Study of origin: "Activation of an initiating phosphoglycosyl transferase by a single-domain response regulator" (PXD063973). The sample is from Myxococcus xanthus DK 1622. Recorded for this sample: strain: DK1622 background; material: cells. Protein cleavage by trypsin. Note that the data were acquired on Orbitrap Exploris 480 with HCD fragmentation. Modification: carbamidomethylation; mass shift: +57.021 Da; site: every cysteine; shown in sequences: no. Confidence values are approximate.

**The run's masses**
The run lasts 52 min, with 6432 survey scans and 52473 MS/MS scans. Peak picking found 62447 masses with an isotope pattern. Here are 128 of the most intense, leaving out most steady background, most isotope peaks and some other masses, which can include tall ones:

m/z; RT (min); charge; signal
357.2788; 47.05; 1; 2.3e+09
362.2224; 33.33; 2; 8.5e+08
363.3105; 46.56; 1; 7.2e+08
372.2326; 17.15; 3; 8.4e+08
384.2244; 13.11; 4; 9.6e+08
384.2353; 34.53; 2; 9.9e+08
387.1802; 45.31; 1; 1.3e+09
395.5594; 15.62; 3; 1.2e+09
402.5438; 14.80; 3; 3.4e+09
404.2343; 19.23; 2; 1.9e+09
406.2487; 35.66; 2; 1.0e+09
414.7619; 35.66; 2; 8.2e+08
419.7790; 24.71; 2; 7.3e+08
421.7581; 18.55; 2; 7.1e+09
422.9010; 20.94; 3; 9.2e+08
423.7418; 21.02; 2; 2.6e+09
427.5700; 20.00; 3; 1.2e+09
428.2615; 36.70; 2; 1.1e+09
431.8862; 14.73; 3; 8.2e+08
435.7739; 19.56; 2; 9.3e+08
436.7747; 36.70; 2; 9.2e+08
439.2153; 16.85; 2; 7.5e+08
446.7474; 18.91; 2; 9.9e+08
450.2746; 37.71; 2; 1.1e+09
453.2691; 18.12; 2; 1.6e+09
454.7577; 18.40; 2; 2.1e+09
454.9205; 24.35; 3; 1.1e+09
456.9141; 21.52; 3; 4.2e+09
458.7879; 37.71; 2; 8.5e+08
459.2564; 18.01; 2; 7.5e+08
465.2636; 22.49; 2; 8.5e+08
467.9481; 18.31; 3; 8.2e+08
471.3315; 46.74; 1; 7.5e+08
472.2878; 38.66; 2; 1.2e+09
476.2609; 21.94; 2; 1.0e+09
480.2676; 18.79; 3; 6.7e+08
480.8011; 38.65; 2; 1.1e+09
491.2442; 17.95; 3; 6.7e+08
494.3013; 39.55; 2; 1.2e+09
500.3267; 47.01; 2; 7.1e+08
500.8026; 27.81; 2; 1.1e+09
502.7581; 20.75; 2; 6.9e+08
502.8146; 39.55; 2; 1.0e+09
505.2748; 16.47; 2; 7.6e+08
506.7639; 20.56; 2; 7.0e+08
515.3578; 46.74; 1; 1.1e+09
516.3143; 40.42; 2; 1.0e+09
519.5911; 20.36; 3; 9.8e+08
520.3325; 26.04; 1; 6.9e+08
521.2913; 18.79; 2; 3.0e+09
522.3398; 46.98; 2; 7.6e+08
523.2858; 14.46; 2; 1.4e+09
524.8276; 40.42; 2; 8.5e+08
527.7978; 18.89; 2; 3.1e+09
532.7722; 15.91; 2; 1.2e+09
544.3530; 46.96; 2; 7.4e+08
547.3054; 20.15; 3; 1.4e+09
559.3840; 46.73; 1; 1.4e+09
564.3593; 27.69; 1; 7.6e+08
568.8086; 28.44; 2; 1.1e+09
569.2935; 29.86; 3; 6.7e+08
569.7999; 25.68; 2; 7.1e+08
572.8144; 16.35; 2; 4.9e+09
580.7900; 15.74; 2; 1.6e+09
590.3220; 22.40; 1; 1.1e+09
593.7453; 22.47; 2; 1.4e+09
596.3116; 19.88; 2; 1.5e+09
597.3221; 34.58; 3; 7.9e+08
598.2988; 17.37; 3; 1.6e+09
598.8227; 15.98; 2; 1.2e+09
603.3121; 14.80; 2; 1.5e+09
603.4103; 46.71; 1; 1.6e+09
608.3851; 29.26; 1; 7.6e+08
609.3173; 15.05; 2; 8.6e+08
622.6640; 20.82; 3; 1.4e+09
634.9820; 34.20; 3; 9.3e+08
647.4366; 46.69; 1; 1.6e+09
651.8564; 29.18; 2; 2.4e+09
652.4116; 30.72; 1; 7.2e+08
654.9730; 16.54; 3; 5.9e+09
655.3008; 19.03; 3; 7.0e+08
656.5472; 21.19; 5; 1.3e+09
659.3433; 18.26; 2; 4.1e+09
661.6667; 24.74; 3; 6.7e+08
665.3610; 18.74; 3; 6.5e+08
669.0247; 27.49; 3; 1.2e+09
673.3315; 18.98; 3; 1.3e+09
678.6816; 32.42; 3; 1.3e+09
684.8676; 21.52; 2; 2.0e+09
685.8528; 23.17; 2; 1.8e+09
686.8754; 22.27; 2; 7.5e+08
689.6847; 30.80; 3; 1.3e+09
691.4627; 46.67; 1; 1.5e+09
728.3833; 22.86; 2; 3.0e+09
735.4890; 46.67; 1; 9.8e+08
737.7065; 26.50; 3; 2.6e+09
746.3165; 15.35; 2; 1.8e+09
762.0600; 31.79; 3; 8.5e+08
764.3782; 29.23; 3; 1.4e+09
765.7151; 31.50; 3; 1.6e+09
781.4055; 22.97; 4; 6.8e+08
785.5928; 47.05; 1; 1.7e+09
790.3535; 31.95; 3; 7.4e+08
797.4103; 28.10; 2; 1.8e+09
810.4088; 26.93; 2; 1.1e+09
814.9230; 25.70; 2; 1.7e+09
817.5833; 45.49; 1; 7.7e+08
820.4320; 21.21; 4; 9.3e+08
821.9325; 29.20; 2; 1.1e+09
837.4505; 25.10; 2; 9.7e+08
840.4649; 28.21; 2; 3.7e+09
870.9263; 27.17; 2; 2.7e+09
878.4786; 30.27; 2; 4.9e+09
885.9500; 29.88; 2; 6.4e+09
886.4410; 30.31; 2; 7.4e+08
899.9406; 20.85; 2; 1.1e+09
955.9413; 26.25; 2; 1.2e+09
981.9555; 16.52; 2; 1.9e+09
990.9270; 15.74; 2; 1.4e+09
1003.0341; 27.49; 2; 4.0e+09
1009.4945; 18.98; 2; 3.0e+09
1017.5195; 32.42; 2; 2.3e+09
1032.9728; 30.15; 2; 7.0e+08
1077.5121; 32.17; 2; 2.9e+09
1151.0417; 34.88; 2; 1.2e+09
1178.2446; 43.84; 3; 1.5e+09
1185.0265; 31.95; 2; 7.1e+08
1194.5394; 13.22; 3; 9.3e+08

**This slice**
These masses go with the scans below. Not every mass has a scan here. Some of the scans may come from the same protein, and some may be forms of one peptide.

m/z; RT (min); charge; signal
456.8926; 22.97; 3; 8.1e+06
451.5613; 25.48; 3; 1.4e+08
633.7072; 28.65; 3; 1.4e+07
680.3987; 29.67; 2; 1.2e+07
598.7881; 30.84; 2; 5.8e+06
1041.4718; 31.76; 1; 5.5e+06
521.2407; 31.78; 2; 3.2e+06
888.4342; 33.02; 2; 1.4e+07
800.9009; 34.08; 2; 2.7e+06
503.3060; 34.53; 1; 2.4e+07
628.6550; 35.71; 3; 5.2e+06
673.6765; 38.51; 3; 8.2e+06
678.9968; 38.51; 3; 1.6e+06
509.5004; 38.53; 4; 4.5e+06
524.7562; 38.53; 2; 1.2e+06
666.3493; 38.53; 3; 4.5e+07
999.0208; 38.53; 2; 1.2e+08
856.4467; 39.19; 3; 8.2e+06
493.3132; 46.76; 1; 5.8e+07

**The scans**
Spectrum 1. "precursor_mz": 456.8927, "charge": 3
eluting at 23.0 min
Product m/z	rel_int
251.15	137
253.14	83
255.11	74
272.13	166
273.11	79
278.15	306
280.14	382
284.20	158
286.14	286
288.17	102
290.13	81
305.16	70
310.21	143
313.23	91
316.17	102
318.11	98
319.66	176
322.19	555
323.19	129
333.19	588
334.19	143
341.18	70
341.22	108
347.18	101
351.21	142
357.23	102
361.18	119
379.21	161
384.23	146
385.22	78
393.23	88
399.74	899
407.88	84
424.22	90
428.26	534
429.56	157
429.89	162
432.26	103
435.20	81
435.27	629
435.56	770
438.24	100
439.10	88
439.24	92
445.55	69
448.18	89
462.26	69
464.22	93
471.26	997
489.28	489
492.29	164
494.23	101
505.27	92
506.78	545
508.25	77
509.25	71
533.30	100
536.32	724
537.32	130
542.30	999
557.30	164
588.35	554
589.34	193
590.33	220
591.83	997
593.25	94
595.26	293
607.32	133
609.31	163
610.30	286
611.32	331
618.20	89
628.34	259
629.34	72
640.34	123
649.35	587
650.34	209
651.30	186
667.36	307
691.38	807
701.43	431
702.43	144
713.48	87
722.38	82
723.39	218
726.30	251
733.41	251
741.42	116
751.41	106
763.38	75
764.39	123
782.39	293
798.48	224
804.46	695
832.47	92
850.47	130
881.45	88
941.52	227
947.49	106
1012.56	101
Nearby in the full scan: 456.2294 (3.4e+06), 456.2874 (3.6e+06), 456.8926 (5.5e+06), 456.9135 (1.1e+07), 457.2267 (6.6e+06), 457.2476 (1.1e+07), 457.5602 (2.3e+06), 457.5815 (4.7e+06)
Assignments: 305.16 = y2-NH3 | 322.19 = y2 | 407.88 = y10+++ | 424.22 = b4-CH4SO | 435.27 = y3 | 435.56 = p-CH4SO+++ | 505.27 = y8++ | 536.32 = y4 | 611.32 = y10++ | 649.35 = y5-H2O | 650.34 = y5-NH3 | 667.36 = y5 | 764.39 = y6-H2O | 782.39 = y6 | 881.45 = y7
Suggested sequence: M[+15.9949]PDKVDMTIFR
ID confidence: near certain
Also possible: -
Probable second peptide in the scan: ADVAAHITGTVWK, 3+, precursor 456.91. Ions: 286.14 = b3 | 333.19 = y2 | 432.26 = y3 | 590.33 = y5 | 691.38 = y6 | 804.46 = y7 | 941.52 = y8 | 1012.56 = y9

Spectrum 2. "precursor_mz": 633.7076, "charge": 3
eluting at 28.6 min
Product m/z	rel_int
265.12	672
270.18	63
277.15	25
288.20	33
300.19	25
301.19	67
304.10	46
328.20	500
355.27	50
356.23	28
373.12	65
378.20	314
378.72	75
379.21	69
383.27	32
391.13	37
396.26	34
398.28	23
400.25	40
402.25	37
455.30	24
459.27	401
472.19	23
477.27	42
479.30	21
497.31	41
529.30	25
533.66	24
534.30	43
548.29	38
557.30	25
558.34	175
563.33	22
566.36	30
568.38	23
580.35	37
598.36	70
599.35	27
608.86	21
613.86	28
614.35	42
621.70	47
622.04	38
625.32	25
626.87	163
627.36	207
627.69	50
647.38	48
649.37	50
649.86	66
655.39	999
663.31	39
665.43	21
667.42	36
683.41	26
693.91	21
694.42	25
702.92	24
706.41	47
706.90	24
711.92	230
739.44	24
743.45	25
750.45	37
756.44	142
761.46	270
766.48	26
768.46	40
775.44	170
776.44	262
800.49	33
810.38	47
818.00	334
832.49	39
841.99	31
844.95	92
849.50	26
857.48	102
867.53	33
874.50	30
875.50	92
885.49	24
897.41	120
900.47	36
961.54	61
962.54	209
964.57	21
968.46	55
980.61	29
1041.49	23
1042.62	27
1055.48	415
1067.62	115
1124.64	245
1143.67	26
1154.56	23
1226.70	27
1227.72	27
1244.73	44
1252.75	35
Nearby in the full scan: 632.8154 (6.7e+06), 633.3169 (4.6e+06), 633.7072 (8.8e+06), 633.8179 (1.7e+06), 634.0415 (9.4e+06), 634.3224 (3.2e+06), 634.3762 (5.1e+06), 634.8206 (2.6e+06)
Assignments: 265.12 = b2 | 270.18 = internal-LVG | 277.15 = internal-YL | 288.20 = y2 | 328.20 = y7++ | 356.23 = internal-GIKG | 378.20 = b3 | 378.72 = y8++ | 383.27 = internal-LVGI | 396.26 = internal-IKGP | 398.28 = internal-VGIK | 402.25 = y4 | 459.27 = y5 | 477.27 = b4 | 534.30 = b5 | 558.34 = y6 | 563.33 = b11-H2O++ | 613.86 = b12-H2O++ | 614.35 = b12-NH3++ | 626.87 = y13++ | 647.38 = b6 | 655.39 = y7 | 683.41 = y14++ | 702.92 = y15-H2O++ | 711.92 = y15++ | 756.44 = y8 | 761.46 = y16++ | 818.00 = y17++ | 832.49 = b8 | 857.48 = y9 | 1042.62 = b10 | 1067.62 = y11 | 1124.64 = y12 | 1143.67 = b11 | 1226.70 = b12-H2O | 1244.73 = b12 | 1252.75 = y13
Suggested sequence: TYLVGIKGPLTTPVGGGIR
ID confidence: near certain
Also possible: -

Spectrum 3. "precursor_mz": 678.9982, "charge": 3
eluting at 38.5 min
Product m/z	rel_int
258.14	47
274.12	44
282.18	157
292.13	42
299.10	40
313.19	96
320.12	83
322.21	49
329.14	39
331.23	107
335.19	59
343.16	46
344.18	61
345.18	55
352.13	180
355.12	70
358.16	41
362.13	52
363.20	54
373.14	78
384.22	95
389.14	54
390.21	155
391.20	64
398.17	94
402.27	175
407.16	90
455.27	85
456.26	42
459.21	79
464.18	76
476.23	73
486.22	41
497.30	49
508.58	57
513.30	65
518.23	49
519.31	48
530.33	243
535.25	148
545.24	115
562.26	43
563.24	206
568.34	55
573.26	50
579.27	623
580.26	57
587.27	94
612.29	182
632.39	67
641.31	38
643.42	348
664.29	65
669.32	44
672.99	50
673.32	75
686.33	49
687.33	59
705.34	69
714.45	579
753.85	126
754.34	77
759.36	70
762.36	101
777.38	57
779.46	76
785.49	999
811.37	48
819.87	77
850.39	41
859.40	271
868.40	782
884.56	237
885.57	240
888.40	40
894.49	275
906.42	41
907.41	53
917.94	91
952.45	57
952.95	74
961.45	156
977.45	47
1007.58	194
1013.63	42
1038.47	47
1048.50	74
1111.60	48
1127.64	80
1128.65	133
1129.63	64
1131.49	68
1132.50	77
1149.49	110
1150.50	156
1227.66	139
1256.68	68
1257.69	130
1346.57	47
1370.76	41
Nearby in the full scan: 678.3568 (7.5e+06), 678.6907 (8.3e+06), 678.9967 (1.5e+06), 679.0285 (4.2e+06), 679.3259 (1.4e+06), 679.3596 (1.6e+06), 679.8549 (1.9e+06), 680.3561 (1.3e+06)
Assignments: nothing assigned
Suggested sequence: no reliable match

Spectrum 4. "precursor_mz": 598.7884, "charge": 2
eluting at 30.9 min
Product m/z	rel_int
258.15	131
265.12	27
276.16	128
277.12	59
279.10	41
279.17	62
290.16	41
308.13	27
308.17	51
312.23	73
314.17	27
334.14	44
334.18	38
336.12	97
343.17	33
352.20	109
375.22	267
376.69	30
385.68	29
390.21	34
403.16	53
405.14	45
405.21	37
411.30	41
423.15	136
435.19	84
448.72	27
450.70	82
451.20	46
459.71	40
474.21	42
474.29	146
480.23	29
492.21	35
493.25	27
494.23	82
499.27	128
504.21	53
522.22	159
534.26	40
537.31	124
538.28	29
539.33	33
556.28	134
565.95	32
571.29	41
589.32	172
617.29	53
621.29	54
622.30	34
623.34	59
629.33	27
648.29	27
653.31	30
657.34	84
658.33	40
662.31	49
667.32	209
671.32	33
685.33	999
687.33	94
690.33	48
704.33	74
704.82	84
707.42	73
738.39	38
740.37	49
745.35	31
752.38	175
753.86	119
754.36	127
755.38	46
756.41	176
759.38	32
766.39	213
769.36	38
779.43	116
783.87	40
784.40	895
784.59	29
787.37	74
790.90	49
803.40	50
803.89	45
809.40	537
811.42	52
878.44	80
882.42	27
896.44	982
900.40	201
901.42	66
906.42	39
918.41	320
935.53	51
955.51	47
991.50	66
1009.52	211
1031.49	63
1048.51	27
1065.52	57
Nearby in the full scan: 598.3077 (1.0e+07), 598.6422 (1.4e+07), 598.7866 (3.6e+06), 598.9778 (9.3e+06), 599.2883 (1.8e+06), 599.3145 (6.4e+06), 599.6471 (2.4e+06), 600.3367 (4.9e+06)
Assignments: 279.17 = y2 | 450.70 = b8-H2O++ | 451.20 = b8-NH3++ | 459.71 = b8++ | 493.25 = y4-H2O | 571.29 = b5 | 900.40 = b8-H2O | 918.41 = b8 | 1031.49 = b9 | 1048.51 = y9-NH3 | 1065.52 = y9
Suggested sequence: MPDKVDMTIF
ID confidence: long shot
Also possible: -

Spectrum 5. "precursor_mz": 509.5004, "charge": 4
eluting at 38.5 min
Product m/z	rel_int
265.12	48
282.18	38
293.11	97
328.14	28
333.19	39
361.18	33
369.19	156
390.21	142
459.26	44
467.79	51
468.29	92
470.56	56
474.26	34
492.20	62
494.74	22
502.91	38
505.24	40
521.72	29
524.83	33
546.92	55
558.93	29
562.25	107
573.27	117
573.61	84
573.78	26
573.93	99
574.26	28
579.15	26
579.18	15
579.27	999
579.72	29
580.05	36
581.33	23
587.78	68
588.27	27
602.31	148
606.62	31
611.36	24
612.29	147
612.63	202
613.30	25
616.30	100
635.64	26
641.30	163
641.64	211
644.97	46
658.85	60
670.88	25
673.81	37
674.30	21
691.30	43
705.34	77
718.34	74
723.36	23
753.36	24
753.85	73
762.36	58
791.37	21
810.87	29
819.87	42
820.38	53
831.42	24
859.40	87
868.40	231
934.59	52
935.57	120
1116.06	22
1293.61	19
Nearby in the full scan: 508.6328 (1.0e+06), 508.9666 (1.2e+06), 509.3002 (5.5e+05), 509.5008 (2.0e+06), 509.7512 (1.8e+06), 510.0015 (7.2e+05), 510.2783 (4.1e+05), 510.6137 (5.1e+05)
Assignments: 282.18 = b3-H2O | 333.19 = y3 | 390.21 = y4 | 505.24 = y5 | 562.25 = y6 | 705.34 = y13++ | 723.36 = b7 | 753.36 = y14-H2O++ | 753.85 = y14-NH3++ | 762.36 = y14++ | 810.87 = y15-H2O++ | 819.87 = y15++ | 859.40 = y16-H2O++ | 868.40 = y16++
Suggested sequence: LSVPDNPIIPFIEGDGTGR, carrying a calcium ion in place of two protons (+37.947 Da) at an undetermined site
ID confidence: very likely
Also possible: -

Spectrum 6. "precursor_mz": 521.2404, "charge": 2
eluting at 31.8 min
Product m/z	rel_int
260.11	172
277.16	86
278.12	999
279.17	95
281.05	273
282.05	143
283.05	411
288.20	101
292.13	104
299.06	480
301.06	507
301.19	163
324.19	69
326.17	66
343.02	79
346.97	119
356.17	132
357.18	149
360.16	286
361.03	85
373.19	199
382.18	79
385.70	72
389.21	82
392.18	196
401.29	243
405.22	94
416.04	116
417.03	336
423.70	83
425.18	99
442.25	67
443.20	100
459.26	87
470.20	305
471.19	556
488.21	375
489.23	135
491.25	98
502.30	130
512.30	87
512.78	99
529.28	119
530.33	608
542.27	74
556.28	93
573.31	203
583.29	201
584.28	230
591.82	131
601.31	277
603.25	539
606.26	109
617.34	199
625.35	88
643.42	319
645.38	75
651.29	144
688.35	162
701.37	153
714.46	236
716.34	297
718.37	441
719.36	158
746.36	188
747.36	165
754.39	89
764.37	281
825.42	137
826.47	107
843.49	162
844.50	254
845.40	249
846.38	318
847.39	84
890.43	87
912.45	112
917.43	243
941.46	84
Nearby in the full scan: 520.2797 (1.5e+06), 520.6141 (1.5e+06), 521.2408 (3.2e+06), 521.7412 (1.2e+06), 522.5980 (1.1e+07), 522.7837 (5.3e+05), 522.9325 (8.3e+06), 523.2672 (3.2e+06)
Assignments: 260.11 = b2 | 278.12 = y2 | 356.17 = b3-NH3 | 360.16 = internal-MLD | 373.19 = b3 | 392.18 = internal-DLY | 471.19 = b4-NH3 | 488.21 = b4 | 491.25 = internal-DLYV | 573.31 = a5 | 583.29 = b5-H2O | 584.28 = b5-NH3 | 601.31 = b5 | 651.29 = y5-H2O | 746.36 = b6-H2O | 764.37 = b6
Suggested sequence: QMLDLYVC
ID confidence: very likely
Also possible: -

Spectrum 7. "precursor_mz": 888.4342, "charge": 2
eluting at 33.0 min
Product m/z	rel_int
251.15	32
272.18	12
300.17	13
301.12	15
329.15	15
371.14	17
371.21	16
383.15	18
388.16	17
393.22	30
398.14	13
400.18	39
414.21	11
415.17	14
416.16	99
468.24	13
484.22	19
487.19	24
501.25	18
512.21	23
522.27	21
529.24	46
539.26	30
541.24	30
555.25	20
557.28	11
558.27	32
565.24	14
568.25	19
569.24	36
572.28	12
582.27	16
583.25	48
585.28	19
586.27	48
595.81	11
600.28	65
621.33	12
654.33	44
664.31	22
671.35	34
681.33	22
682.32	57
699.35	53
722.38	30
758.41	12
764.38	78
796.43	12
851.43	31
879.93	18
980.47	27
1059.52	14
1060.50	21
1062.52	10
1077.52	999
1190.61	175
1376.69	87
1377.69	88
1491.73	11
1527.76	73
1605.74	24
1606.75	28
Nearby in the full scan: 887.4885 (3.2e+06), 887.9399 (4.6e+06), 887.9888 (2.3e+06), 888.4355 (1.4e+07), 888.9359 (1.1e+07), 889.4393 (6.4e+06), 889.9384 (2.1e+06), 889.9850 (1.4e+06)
Assignments: 272.18 = internal-WL-CO | 300.17 = internal-WL | 329.15 = internal-VNN[+0.9840] | 383.15 = b4-NH3 | 393.22 = y3 | 400.18 = b4 | 416.16 = internal-NN[+0.9840]W | 522.27 = y4 | 529.24 = internal-NN[+0.9840]WL | 539.26 = y9++ | 558.27 = a5 | 568.25 = b5-H2O | 569.24 = b5-NH3 | 586.27 = b5 | 595.81 = y10++ | 621.33 = y5 | 671.35 = a6 | 681.33 = b6-H2O | 682.32 = b6-NH3 | 699.35 = b6 | 722.38 = y6 | 851.43 = y7 | 980.47 = y8 | 1059.52 = y9-H2O | 1077.52 = y9 | 1190.61 = y10 | 1376.69 = y11 | 1377.69 = y11 M+1 | 1605.74 = y13 | 1606.75 = y13 M+1
Suggested sequence: AVNN[+0.9840]WLPEETVEAFR
ID confidence: toss-up
Also possible: AVN[+0.9840]NWLPEETVEAFR - toss-up
Positional isomers that this scan does not fully resolve.

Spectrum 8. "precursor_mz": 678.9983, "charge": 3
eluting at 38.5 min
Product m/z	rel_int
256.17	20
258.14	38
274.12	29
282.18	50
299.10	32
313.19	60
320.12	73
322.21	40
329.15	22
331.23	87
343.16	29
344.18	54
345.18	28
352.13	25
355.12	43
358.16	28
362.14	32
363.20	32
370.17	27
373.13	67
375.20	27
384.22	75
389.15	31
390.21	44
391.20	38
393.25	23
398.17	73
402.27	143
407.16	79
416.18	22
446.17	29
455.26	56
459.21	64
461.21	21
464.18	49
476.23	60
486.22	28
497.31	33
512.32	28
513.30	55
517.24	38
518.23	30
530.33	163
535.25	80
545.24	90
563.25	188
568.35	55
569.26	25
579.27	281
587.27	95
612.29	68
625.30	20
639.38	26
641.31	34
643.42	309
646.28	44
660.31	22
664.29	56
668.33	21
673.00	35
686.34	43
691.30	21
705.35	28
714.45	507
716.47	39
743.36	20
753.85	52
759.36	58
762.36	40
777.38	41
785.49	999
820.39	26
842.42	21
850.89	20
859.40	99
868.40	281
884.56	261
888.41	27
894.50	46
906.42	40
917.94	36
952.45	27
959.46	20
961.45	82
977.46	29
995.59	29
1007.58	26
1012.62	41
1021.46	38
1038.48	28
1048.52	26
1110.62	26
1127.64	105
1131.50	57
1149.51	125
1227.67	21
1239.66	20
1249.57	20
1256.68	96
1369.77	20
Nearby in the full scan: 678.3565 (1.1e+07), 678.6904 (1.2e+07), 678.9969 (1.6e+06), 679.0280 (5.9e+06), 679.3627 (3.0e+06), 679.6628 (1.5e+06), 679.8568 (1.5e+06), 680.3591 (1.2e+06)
Assignments: nothing assigned
Suggested sequence: unassigned

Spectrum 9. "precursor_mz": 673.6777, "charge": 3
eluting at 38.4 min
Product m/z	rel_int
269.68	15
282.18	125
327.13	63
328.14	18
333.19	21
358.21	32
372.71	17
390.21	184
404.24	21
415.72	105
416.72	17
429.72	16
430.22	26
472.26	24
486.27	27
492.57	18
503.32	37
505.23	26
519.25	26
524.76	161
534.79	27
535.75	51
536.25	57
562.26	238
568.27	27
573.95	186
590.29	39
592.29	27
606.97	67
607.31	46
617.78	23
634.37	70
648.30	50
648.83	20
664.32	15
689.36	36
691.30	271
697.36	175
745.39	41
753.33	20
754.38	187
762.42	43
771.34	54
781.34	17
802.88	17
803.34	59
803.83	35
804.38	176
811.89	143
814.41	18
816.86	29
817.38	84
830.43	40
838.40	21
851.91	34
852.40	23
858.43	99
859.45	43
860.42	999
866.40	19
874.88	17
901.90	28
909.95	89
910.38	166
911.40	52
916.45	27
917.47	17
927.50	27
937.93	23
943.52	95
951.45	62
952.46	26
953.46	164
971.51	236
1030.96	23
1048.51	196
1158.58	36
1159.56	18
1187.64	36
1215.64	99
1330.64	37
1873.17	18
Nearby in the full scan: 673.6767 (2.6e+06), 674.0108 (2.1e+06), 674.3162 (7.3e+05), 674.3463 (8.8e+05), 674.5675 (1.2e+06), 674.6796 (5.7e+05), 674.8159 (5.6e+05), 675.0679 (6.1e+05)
Assignments: nothing assigned
Suggested sequence: unassigned

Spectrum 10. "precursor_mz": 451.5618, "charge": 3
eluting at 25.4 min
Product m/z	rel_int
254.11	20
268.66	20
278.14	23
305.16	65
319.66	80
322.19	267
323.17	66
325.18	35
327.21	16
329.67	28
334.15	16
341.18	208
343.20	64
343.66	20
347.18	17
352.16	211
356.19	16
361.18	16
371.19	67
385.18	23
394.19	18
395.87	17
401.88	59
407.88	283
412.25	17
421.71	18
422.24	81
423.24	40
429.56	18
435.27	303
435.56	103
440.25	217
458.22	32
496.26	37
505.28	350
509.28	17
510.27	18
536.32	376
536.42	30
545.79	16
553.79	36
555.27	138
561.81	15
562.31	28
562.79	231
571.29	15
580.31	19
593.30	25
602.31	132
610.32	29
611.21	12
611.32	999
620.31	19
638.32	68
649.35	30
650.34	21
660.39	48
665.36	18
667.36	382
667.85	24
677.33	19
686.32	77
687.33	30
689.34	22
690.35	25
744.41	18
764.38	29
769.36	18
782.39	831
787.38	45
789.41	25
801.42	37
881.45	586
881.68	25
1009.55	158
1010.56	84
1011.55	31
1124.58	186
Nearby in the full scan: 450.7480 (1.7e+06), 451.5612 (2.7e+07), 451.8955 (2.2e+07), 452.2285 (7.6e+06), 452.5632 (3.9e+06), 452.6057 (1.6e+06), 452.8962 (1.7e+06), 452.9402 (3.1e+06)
Against scan 1, the neutral mass is about 15.99 Da lighter. Recurring here: scan 1's y3, y4, y5, y6, y7, y8++, y10++ and y10+++.
Assignments: 268.66 = y4++ | 305.16 = y2-NH3 | 322.19 = y2 | 341.18 = internal-PDK | 343.20 = internal-DKV | 343.66 = b6++ | 407.88 = y10+++ | 435.27 = y3 | 440.25 = internal-PDKV | 458.22 = internal-DKVD | 505.28 = y8++ | 536.32 = y4 | 553.79 = y9-H2O++ | 555.27 = internal-PDKVD | 562.79 = y9++ | 571.29 = b5 | 602.31 = y10-H2O++ | 611.32 = y10++ | 649.35 = y5-H2O | 667.36 = y5 | 686.32 = b6 | 764.38 = y6-H2O | 782.39 = y6 | 881.45 = y7 | 1009.55 = y8 | 1124.58 = y9
Suggested sequence: MPDKVDMTIFR
ID confidence: near certain
Also possible: -

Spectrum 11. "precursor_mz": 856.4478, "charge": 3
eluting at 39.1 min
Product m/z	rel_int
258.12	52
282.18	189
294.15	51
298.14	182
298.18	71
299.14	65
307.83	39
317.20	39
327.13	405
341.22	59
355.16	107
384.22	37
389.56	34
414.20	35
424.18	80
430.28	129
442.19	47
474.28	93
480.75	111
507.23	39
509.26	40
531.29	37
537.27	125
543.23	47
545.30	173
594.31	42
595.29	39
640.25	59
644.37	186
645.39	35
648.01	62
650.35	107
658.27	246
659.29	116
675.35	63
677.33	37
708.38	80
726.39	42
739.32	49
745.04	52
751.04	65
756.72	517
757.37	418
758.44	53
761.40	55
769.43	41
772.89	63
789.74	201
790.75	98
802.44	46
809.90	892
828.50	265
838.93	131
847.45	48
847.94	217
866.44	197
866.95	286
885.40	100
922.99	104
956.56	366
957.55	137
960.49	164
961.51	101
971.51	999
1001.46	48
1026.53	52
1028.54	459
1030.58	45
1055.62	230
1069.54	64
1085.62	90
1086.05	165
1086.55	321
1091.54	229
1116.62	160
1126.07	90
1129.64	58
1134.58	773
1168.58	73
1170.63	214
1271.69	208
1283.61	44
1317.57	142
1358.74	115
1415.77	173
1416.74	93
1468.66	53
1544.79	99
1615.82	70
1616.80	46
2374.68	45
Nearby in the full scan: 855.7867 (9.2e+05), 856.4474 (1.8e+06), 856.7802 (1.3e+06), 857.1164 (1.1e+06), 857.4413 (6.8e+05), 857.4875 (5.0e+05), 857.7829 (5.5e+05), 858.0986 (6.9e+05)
Relative to scan 5, the neutral mass is about 532.35 Da heavier. Moved by the same mass, divided by the ion's charge: scan 5's y13++ to 971.51 (y17++ here), y14++ to 1028.54 (y18++ here), y15++ to 1086.05 (y19++ here), y16++ to 1134.58 (y20++ here).
Assignments: 282.18 = b3-H2O | 327.13 = internal-PDN | 424.18 = internal-PDNP | 474.28 = y3 | 480.75 = y8++ | 537.27 = internal-PDNPI | 650.35 = internal-PDNPII | 756.72 = y20+++ | 789.74 = y21+++ | 802.44 = y6 | 809.90 = y14++ | 866.44 = y15++ | 866.95 = y15++ M+1 | 922.99 = y16++ | 960.49 = y8 | 971.51 = y17++ | 1028.54 = y18++ | 1086.05 = y19++ | 1086.55 = y19++ M+1 | 1126.07 = y20-NH3++ | 1134.58 = y20++
Suggested sequence: LSVPDNPIIPFIEGDGTGRDIWR
ID confidence: very likely
Also possible: -

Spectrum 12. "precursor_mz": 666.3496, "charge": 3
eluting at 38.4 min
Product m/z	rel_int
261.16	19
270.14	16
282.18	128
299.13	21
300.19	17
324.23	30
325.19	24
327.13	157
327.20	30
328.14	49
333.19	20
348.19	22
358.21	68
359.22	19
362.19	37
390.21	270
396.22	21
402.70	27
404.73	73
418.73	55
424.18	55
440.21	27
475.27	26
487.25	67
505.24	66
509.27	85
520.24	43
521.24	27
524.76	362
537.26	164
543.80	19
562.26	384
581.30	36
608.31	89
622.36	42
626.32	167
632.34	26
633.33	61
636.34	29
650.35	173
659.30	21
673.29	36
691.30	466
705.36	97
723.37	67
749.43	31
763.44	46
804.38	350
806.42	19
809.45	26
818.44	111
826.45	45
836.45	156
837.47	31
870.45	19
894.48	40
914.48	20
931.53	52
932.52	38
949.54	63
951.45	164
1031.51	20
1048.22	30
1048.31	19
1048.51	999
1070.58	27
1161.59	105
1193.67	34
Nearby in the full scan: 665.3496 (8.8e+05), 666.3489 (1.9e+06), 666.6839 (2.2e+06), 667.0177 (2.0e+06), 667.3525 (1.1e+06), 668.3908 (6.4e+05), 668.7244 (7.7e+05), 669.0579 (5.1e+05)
Relative to scan 5, the neutral mass is about 37.95 Da lighter. Shared peaks include scan 5's b7, y3, y4, y5 and y6.
Assignments: 261.16 = internal-FI | 282.18 = b3-H2O | 300.19 = b3 | 324.23 = internal-PII | 325.19 = internal-NPI | 327.13 = internal-PDN | 333.19 = y3 | 358.21 = internal-IPF | 390.21 = y4 | 402.70 = y8++ | 424.18 = internal-PDNP | 440.21 = internal-DNPI | 487.25 = internal-PFIE | 505.24 = y5 | 524.76 = y10++ | 537.26 = internal-PDNPI | 562.26 = y6 | 581.30 = y11++ | 608.31 = b6-H2O | 626.32 = b6 | 650.35 = internal-PDNPII | 659.30 = internal-PFIEGD | 673.29 = y7-H2O | 691.30 = y7 | 705.36 = b7-H2O | 723.37 = b7 | 804.38 = y8 | 818.44 = b8-H2O | 836.45 = b8 | 931.53 = b9-H2O | 932.52 = b9-NH3 | 949.54 = b9 | 951.45 = y9 | 1048.51 = y10 | 1161.59 = y11 | 1193.67 = b11
Suggested sequence: LSVPDNPIIPFIEGDGTGR
ID confidence: near certain
Also possible: -

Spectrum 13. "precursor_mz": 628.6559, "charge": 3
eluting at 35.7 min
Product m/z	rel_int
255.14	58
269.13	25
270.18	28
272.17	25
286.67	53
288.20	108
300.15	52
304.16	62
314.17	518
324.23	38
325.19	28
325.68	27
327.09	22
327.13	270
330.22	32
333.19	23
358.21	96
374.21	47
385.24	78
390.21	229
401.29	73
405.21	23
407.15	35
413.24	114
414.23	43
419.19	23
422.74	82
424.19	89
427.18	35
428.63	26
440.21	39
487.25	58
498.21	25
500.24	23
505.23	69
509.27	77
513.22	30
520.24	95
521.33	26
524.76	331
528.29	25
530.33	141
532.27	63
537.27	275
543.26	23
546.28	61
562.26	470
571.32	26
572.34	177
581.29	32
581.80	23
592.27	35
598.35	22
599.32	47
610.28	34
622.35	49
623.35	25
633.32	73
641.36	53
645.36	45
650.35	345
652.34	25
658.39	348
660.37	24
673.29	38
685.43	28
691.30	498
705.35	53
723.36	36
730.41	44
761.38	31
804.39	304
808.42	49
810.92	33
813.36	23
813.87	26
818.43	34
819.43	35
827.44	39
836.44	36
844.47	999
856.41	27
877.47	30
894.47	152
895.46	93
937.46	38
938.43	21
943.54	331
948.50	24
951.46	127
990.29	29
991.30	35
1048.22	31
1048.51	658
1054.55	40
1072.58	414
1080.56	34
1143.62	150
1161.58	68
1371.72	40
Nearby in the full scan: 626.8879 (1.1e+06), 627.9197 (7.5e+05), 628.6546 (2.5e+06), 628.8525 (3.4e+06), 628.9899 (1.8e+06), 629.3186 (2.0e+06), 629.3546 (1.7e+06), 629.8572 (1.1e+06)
Compared with scan 12, the neutral mass is about 113.08 Da lighter. Shared peaks include scan 12's y6, y7, y8, y9, y10, y10++, y11 and y11++. Moved by the same mass: that scan's b6 to 513.22 (b5 here), b7 to 610.28 (b6 here), b8 to 723.36 (b7 here), b11 to 1080.56 (b10 here).
Assignments: 300.15 = internal-IEG | 324.23 = internal-PII | 325.19 = internal-NPI | 327.13 = internal-PDN | 333.19 = y3 | 358.21 = internal-IPF | 390.21 = y4 | 440.21 = internal-DNPI | 505.23 = y5 | 513.22 = b5 | 524.76 = y10++ | 537.27 = internal-PDNPI | 562.26 = y6 | 581.29 = y11++ | 592.27 = b6-H2O | 610.28 = b6 | 650.35 = internal-PDNPII | 673.29 = y7-H2O | 691.30 = y7 | 705.35 = b7-H2O | 723.36 = b7 | 804.39 = y8 | 818.43 = b8-H2O | 819.43 = b8-NH3 | 836.44 = b8 | 951.46 = y9 | 1048.51 = y10 | 1080.56 = b10 | 1161.58 = y11 | 1371.72 = y13
Suggested sequence: SVPDNPIIPFIEGDGTGR
ID confidence: near certain
Also possible: -

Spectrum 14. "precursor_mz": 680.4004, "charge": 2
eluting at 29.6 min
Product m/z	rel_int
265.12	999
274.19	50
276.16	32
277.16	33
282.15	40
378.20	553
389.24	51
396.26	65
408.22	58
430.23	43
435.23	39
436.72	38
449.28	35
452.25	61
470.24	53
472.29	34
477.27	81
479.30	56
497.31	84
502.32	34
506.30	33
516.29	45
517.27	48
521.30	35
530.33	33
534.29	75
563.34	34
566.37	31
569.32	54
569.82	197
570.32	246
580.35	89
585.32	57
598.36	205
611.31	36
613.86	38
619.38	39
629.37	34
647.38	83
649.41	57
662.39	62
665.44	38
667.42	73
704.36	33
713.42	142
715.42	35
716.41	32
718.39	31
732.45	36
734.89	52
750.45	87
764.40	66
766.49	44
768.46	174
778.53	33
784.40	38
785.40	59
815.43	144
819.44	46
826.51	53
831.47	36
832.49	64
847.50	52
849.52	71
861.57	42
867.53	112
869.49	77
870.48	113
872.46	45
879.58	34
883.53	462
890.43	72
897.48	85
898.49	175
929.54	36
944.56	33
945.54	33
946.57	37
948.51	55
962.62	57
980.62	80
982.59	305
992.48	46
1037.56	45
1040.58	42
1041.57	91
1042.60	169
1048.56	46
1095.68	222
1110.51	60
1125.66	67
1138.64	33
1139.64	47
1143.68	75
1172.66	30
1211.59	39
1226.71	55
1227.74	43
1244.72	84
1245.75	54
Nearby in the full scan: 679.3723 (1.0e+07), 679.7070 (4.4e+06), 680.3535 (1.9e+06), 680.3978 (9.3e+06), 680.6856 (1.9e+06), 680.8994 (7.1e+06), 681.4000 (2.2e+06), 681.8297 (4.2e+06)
Relative to scan 2, the neutral mass is about 539.31 Da lighter. The peaks in common include scan 2's b2, b3, b4, b5, b6, b8, b11 and b12. Shifted by that mass: scan 2's y12 to 585.32 (y6 here), y13 to 713.42 (y7 here).
Assignments: 265.12 = b2 | 277.16 = internal-YL | 378.20 = b3 | 396.26 = internal-IKGP | 449.28 = a4 | 477.27 = b4 | 506.30 = a5 | 516.29 = b5-H2O | 534.29 = b5 | 563.34 = b11-H2O++ | 585.32 = y6 | 613.86 = b12-H2O++ | 619.38 = a6 | 629.37 = b6-H2O | 647.38 = b6 | 713.42 = y7 | 826.51 = y8 | 832.49 = b8 | 883.53 = y9 | 929.54 = b9 | 982.59 = y10 | 1095.68 = y11 | 1125.66 = b11-H2O | 1143.68 = b11 | 1226.71 = b12-H2O | 1244.72 = b12
Suggested sequence: TYLVGIKGPLTTP
ID confidence: near certain
Also possible: -

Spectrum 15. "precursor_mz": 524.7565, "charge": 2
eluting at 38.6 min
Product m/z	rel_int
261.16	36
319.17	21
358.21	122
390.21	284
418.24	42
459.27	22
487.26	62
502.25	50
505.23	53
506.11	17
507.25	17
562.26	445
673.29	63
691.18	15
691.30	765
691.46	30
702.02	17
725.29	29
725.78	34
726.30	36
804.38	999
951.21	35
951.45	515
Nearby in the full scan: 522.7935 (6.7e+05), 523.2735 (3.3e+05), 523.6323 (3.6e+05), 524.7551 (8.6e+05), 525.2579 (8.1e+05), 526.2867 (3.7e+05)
Relative to scan 13, this peptide measures about 835.45 Da lighter. Recurring here: that scan's y4, y5, y6, y7, y8 and y9.
Assignments: 261.16 = internal-FI | 358.21 = b3 | 390.21 = y4 | 487.26 = b4 | 505.23 = y5 | 562.26 = y6 | 673.29 = y7-H2O | 691.30 = y7 | 804.38 = y8 | 951.45 = y9
Suggested sequence: PFIEGDGTGR
ID confidence: near certain
Also possible: -

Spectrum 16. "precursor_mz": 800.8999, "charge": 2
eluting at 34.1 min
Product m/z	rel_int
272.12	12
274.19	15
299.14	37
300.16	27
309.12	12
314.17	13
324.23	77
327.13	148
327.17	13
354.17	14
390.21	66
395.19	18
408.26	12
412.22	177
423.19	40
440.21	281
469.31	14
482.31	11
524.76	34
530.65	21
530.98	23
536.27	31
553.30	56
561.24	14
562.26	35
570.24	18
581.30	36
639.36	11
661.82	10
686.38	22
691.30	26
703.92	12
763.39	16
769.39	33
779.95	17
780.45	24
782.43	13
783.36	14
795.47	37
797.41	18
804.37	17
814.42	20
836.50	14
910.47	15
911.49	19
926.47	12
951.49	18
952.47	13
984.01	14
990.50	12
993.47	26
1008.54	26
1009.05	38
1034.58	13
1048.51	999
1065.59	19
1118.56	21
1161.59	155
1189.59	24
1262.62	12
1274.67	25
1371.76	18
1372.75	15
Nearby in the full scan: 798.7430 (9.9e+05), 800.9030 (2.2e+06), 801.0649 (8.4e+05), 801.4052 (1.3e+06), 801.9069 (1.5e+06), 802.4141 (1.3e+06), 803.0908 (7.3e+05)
Compared with scan 13, the neutral mass is about 283.16 Da lighter. Shared peaks include that scan's y4, y6, y7, y8, y10, y10++, y11 and y11++. Moved by the same mass: that scan's b10 to 797.41 (b7 here).
Assignments: 299.14 = a3 | 300.16 = internal-IEG | 309.12 = b3-H2O | 324.23 = internal-PII | 327.13 = b3 | 390.21 = y4 | 412.22 = a4 | 423.19 = b4-NH3 | 440.21 = b4 | 524.76 = y10++ | 536.27 = b5-NH3 | 553.30 = b5 | 562.26 = y6 | 581.30 = y11++ | 686.38 = y13++ | 691.30 = y7 | 797.41 = b7 | 804.37 = y8 | 1048.51 = y10 | 1161.59 = y11 | 1274.67 = y12
Suggested sequence: DNPIIPFIEGDGTGR
ID confidence: near certain
Also possible: -

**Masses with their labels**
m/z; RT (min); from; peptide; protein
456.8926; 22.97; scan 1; M[+15.9949]PDKVDMTIFR; icd
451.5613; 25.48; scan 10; MPDKVDMTIFR; icd
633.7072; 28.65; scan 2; TYLVGIKGPLTTPVGGGIR; icd
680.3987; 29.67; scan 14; TYLVGIKGPLTTP; icd
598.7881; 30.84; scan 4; MPDKVDMTIF (only a guess); icd, if the peptide is right
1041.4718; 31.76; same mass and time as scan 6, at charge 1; QMLDLYVC; icd
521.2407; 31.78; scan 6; QMLDLYVC; icd
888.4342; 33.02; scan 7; AVNN[+0.9840]WLPEETVEAFR (site uncertain); icd
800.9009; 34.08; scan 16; DNPIIPFIEGDGTGR; icd
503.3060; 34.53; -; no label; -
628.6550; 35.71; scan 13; SVPDNPIIPFIEGDGTGR; icd
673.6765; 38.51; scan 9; no label; -
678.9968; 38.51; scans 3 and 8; no label; -
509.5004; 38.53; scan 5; LSVPDNPIIPFIEGDGTGR, carrying a calcium ion in place of two protons (+37.947 Da) at an undetermined site; icd
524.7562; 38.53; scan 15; PFIEGDGTGR; icd
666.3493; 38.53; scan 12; LSVPDNPIIPFIEGDGTGR; icd
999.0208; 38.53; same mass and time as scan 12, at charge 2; LSVPDNPIIPFIEGDGTGR; icd
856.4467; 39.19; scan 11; LSVPDNPIIPFIEGDGTGRDIWR; icd
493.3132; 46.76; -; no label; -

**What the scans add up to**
- Scans 1, 2, 5, 6, 7, 10, 11, 12, 13, 14, 15 and 16: 10 peptides of Isocitrate dehydrogenase [NADP] (icd, Q1D6J3). These scans cover residues 17-39, 73-106, 114-121 and 137-147 of its 432 residues. Scan 4 may belong here too.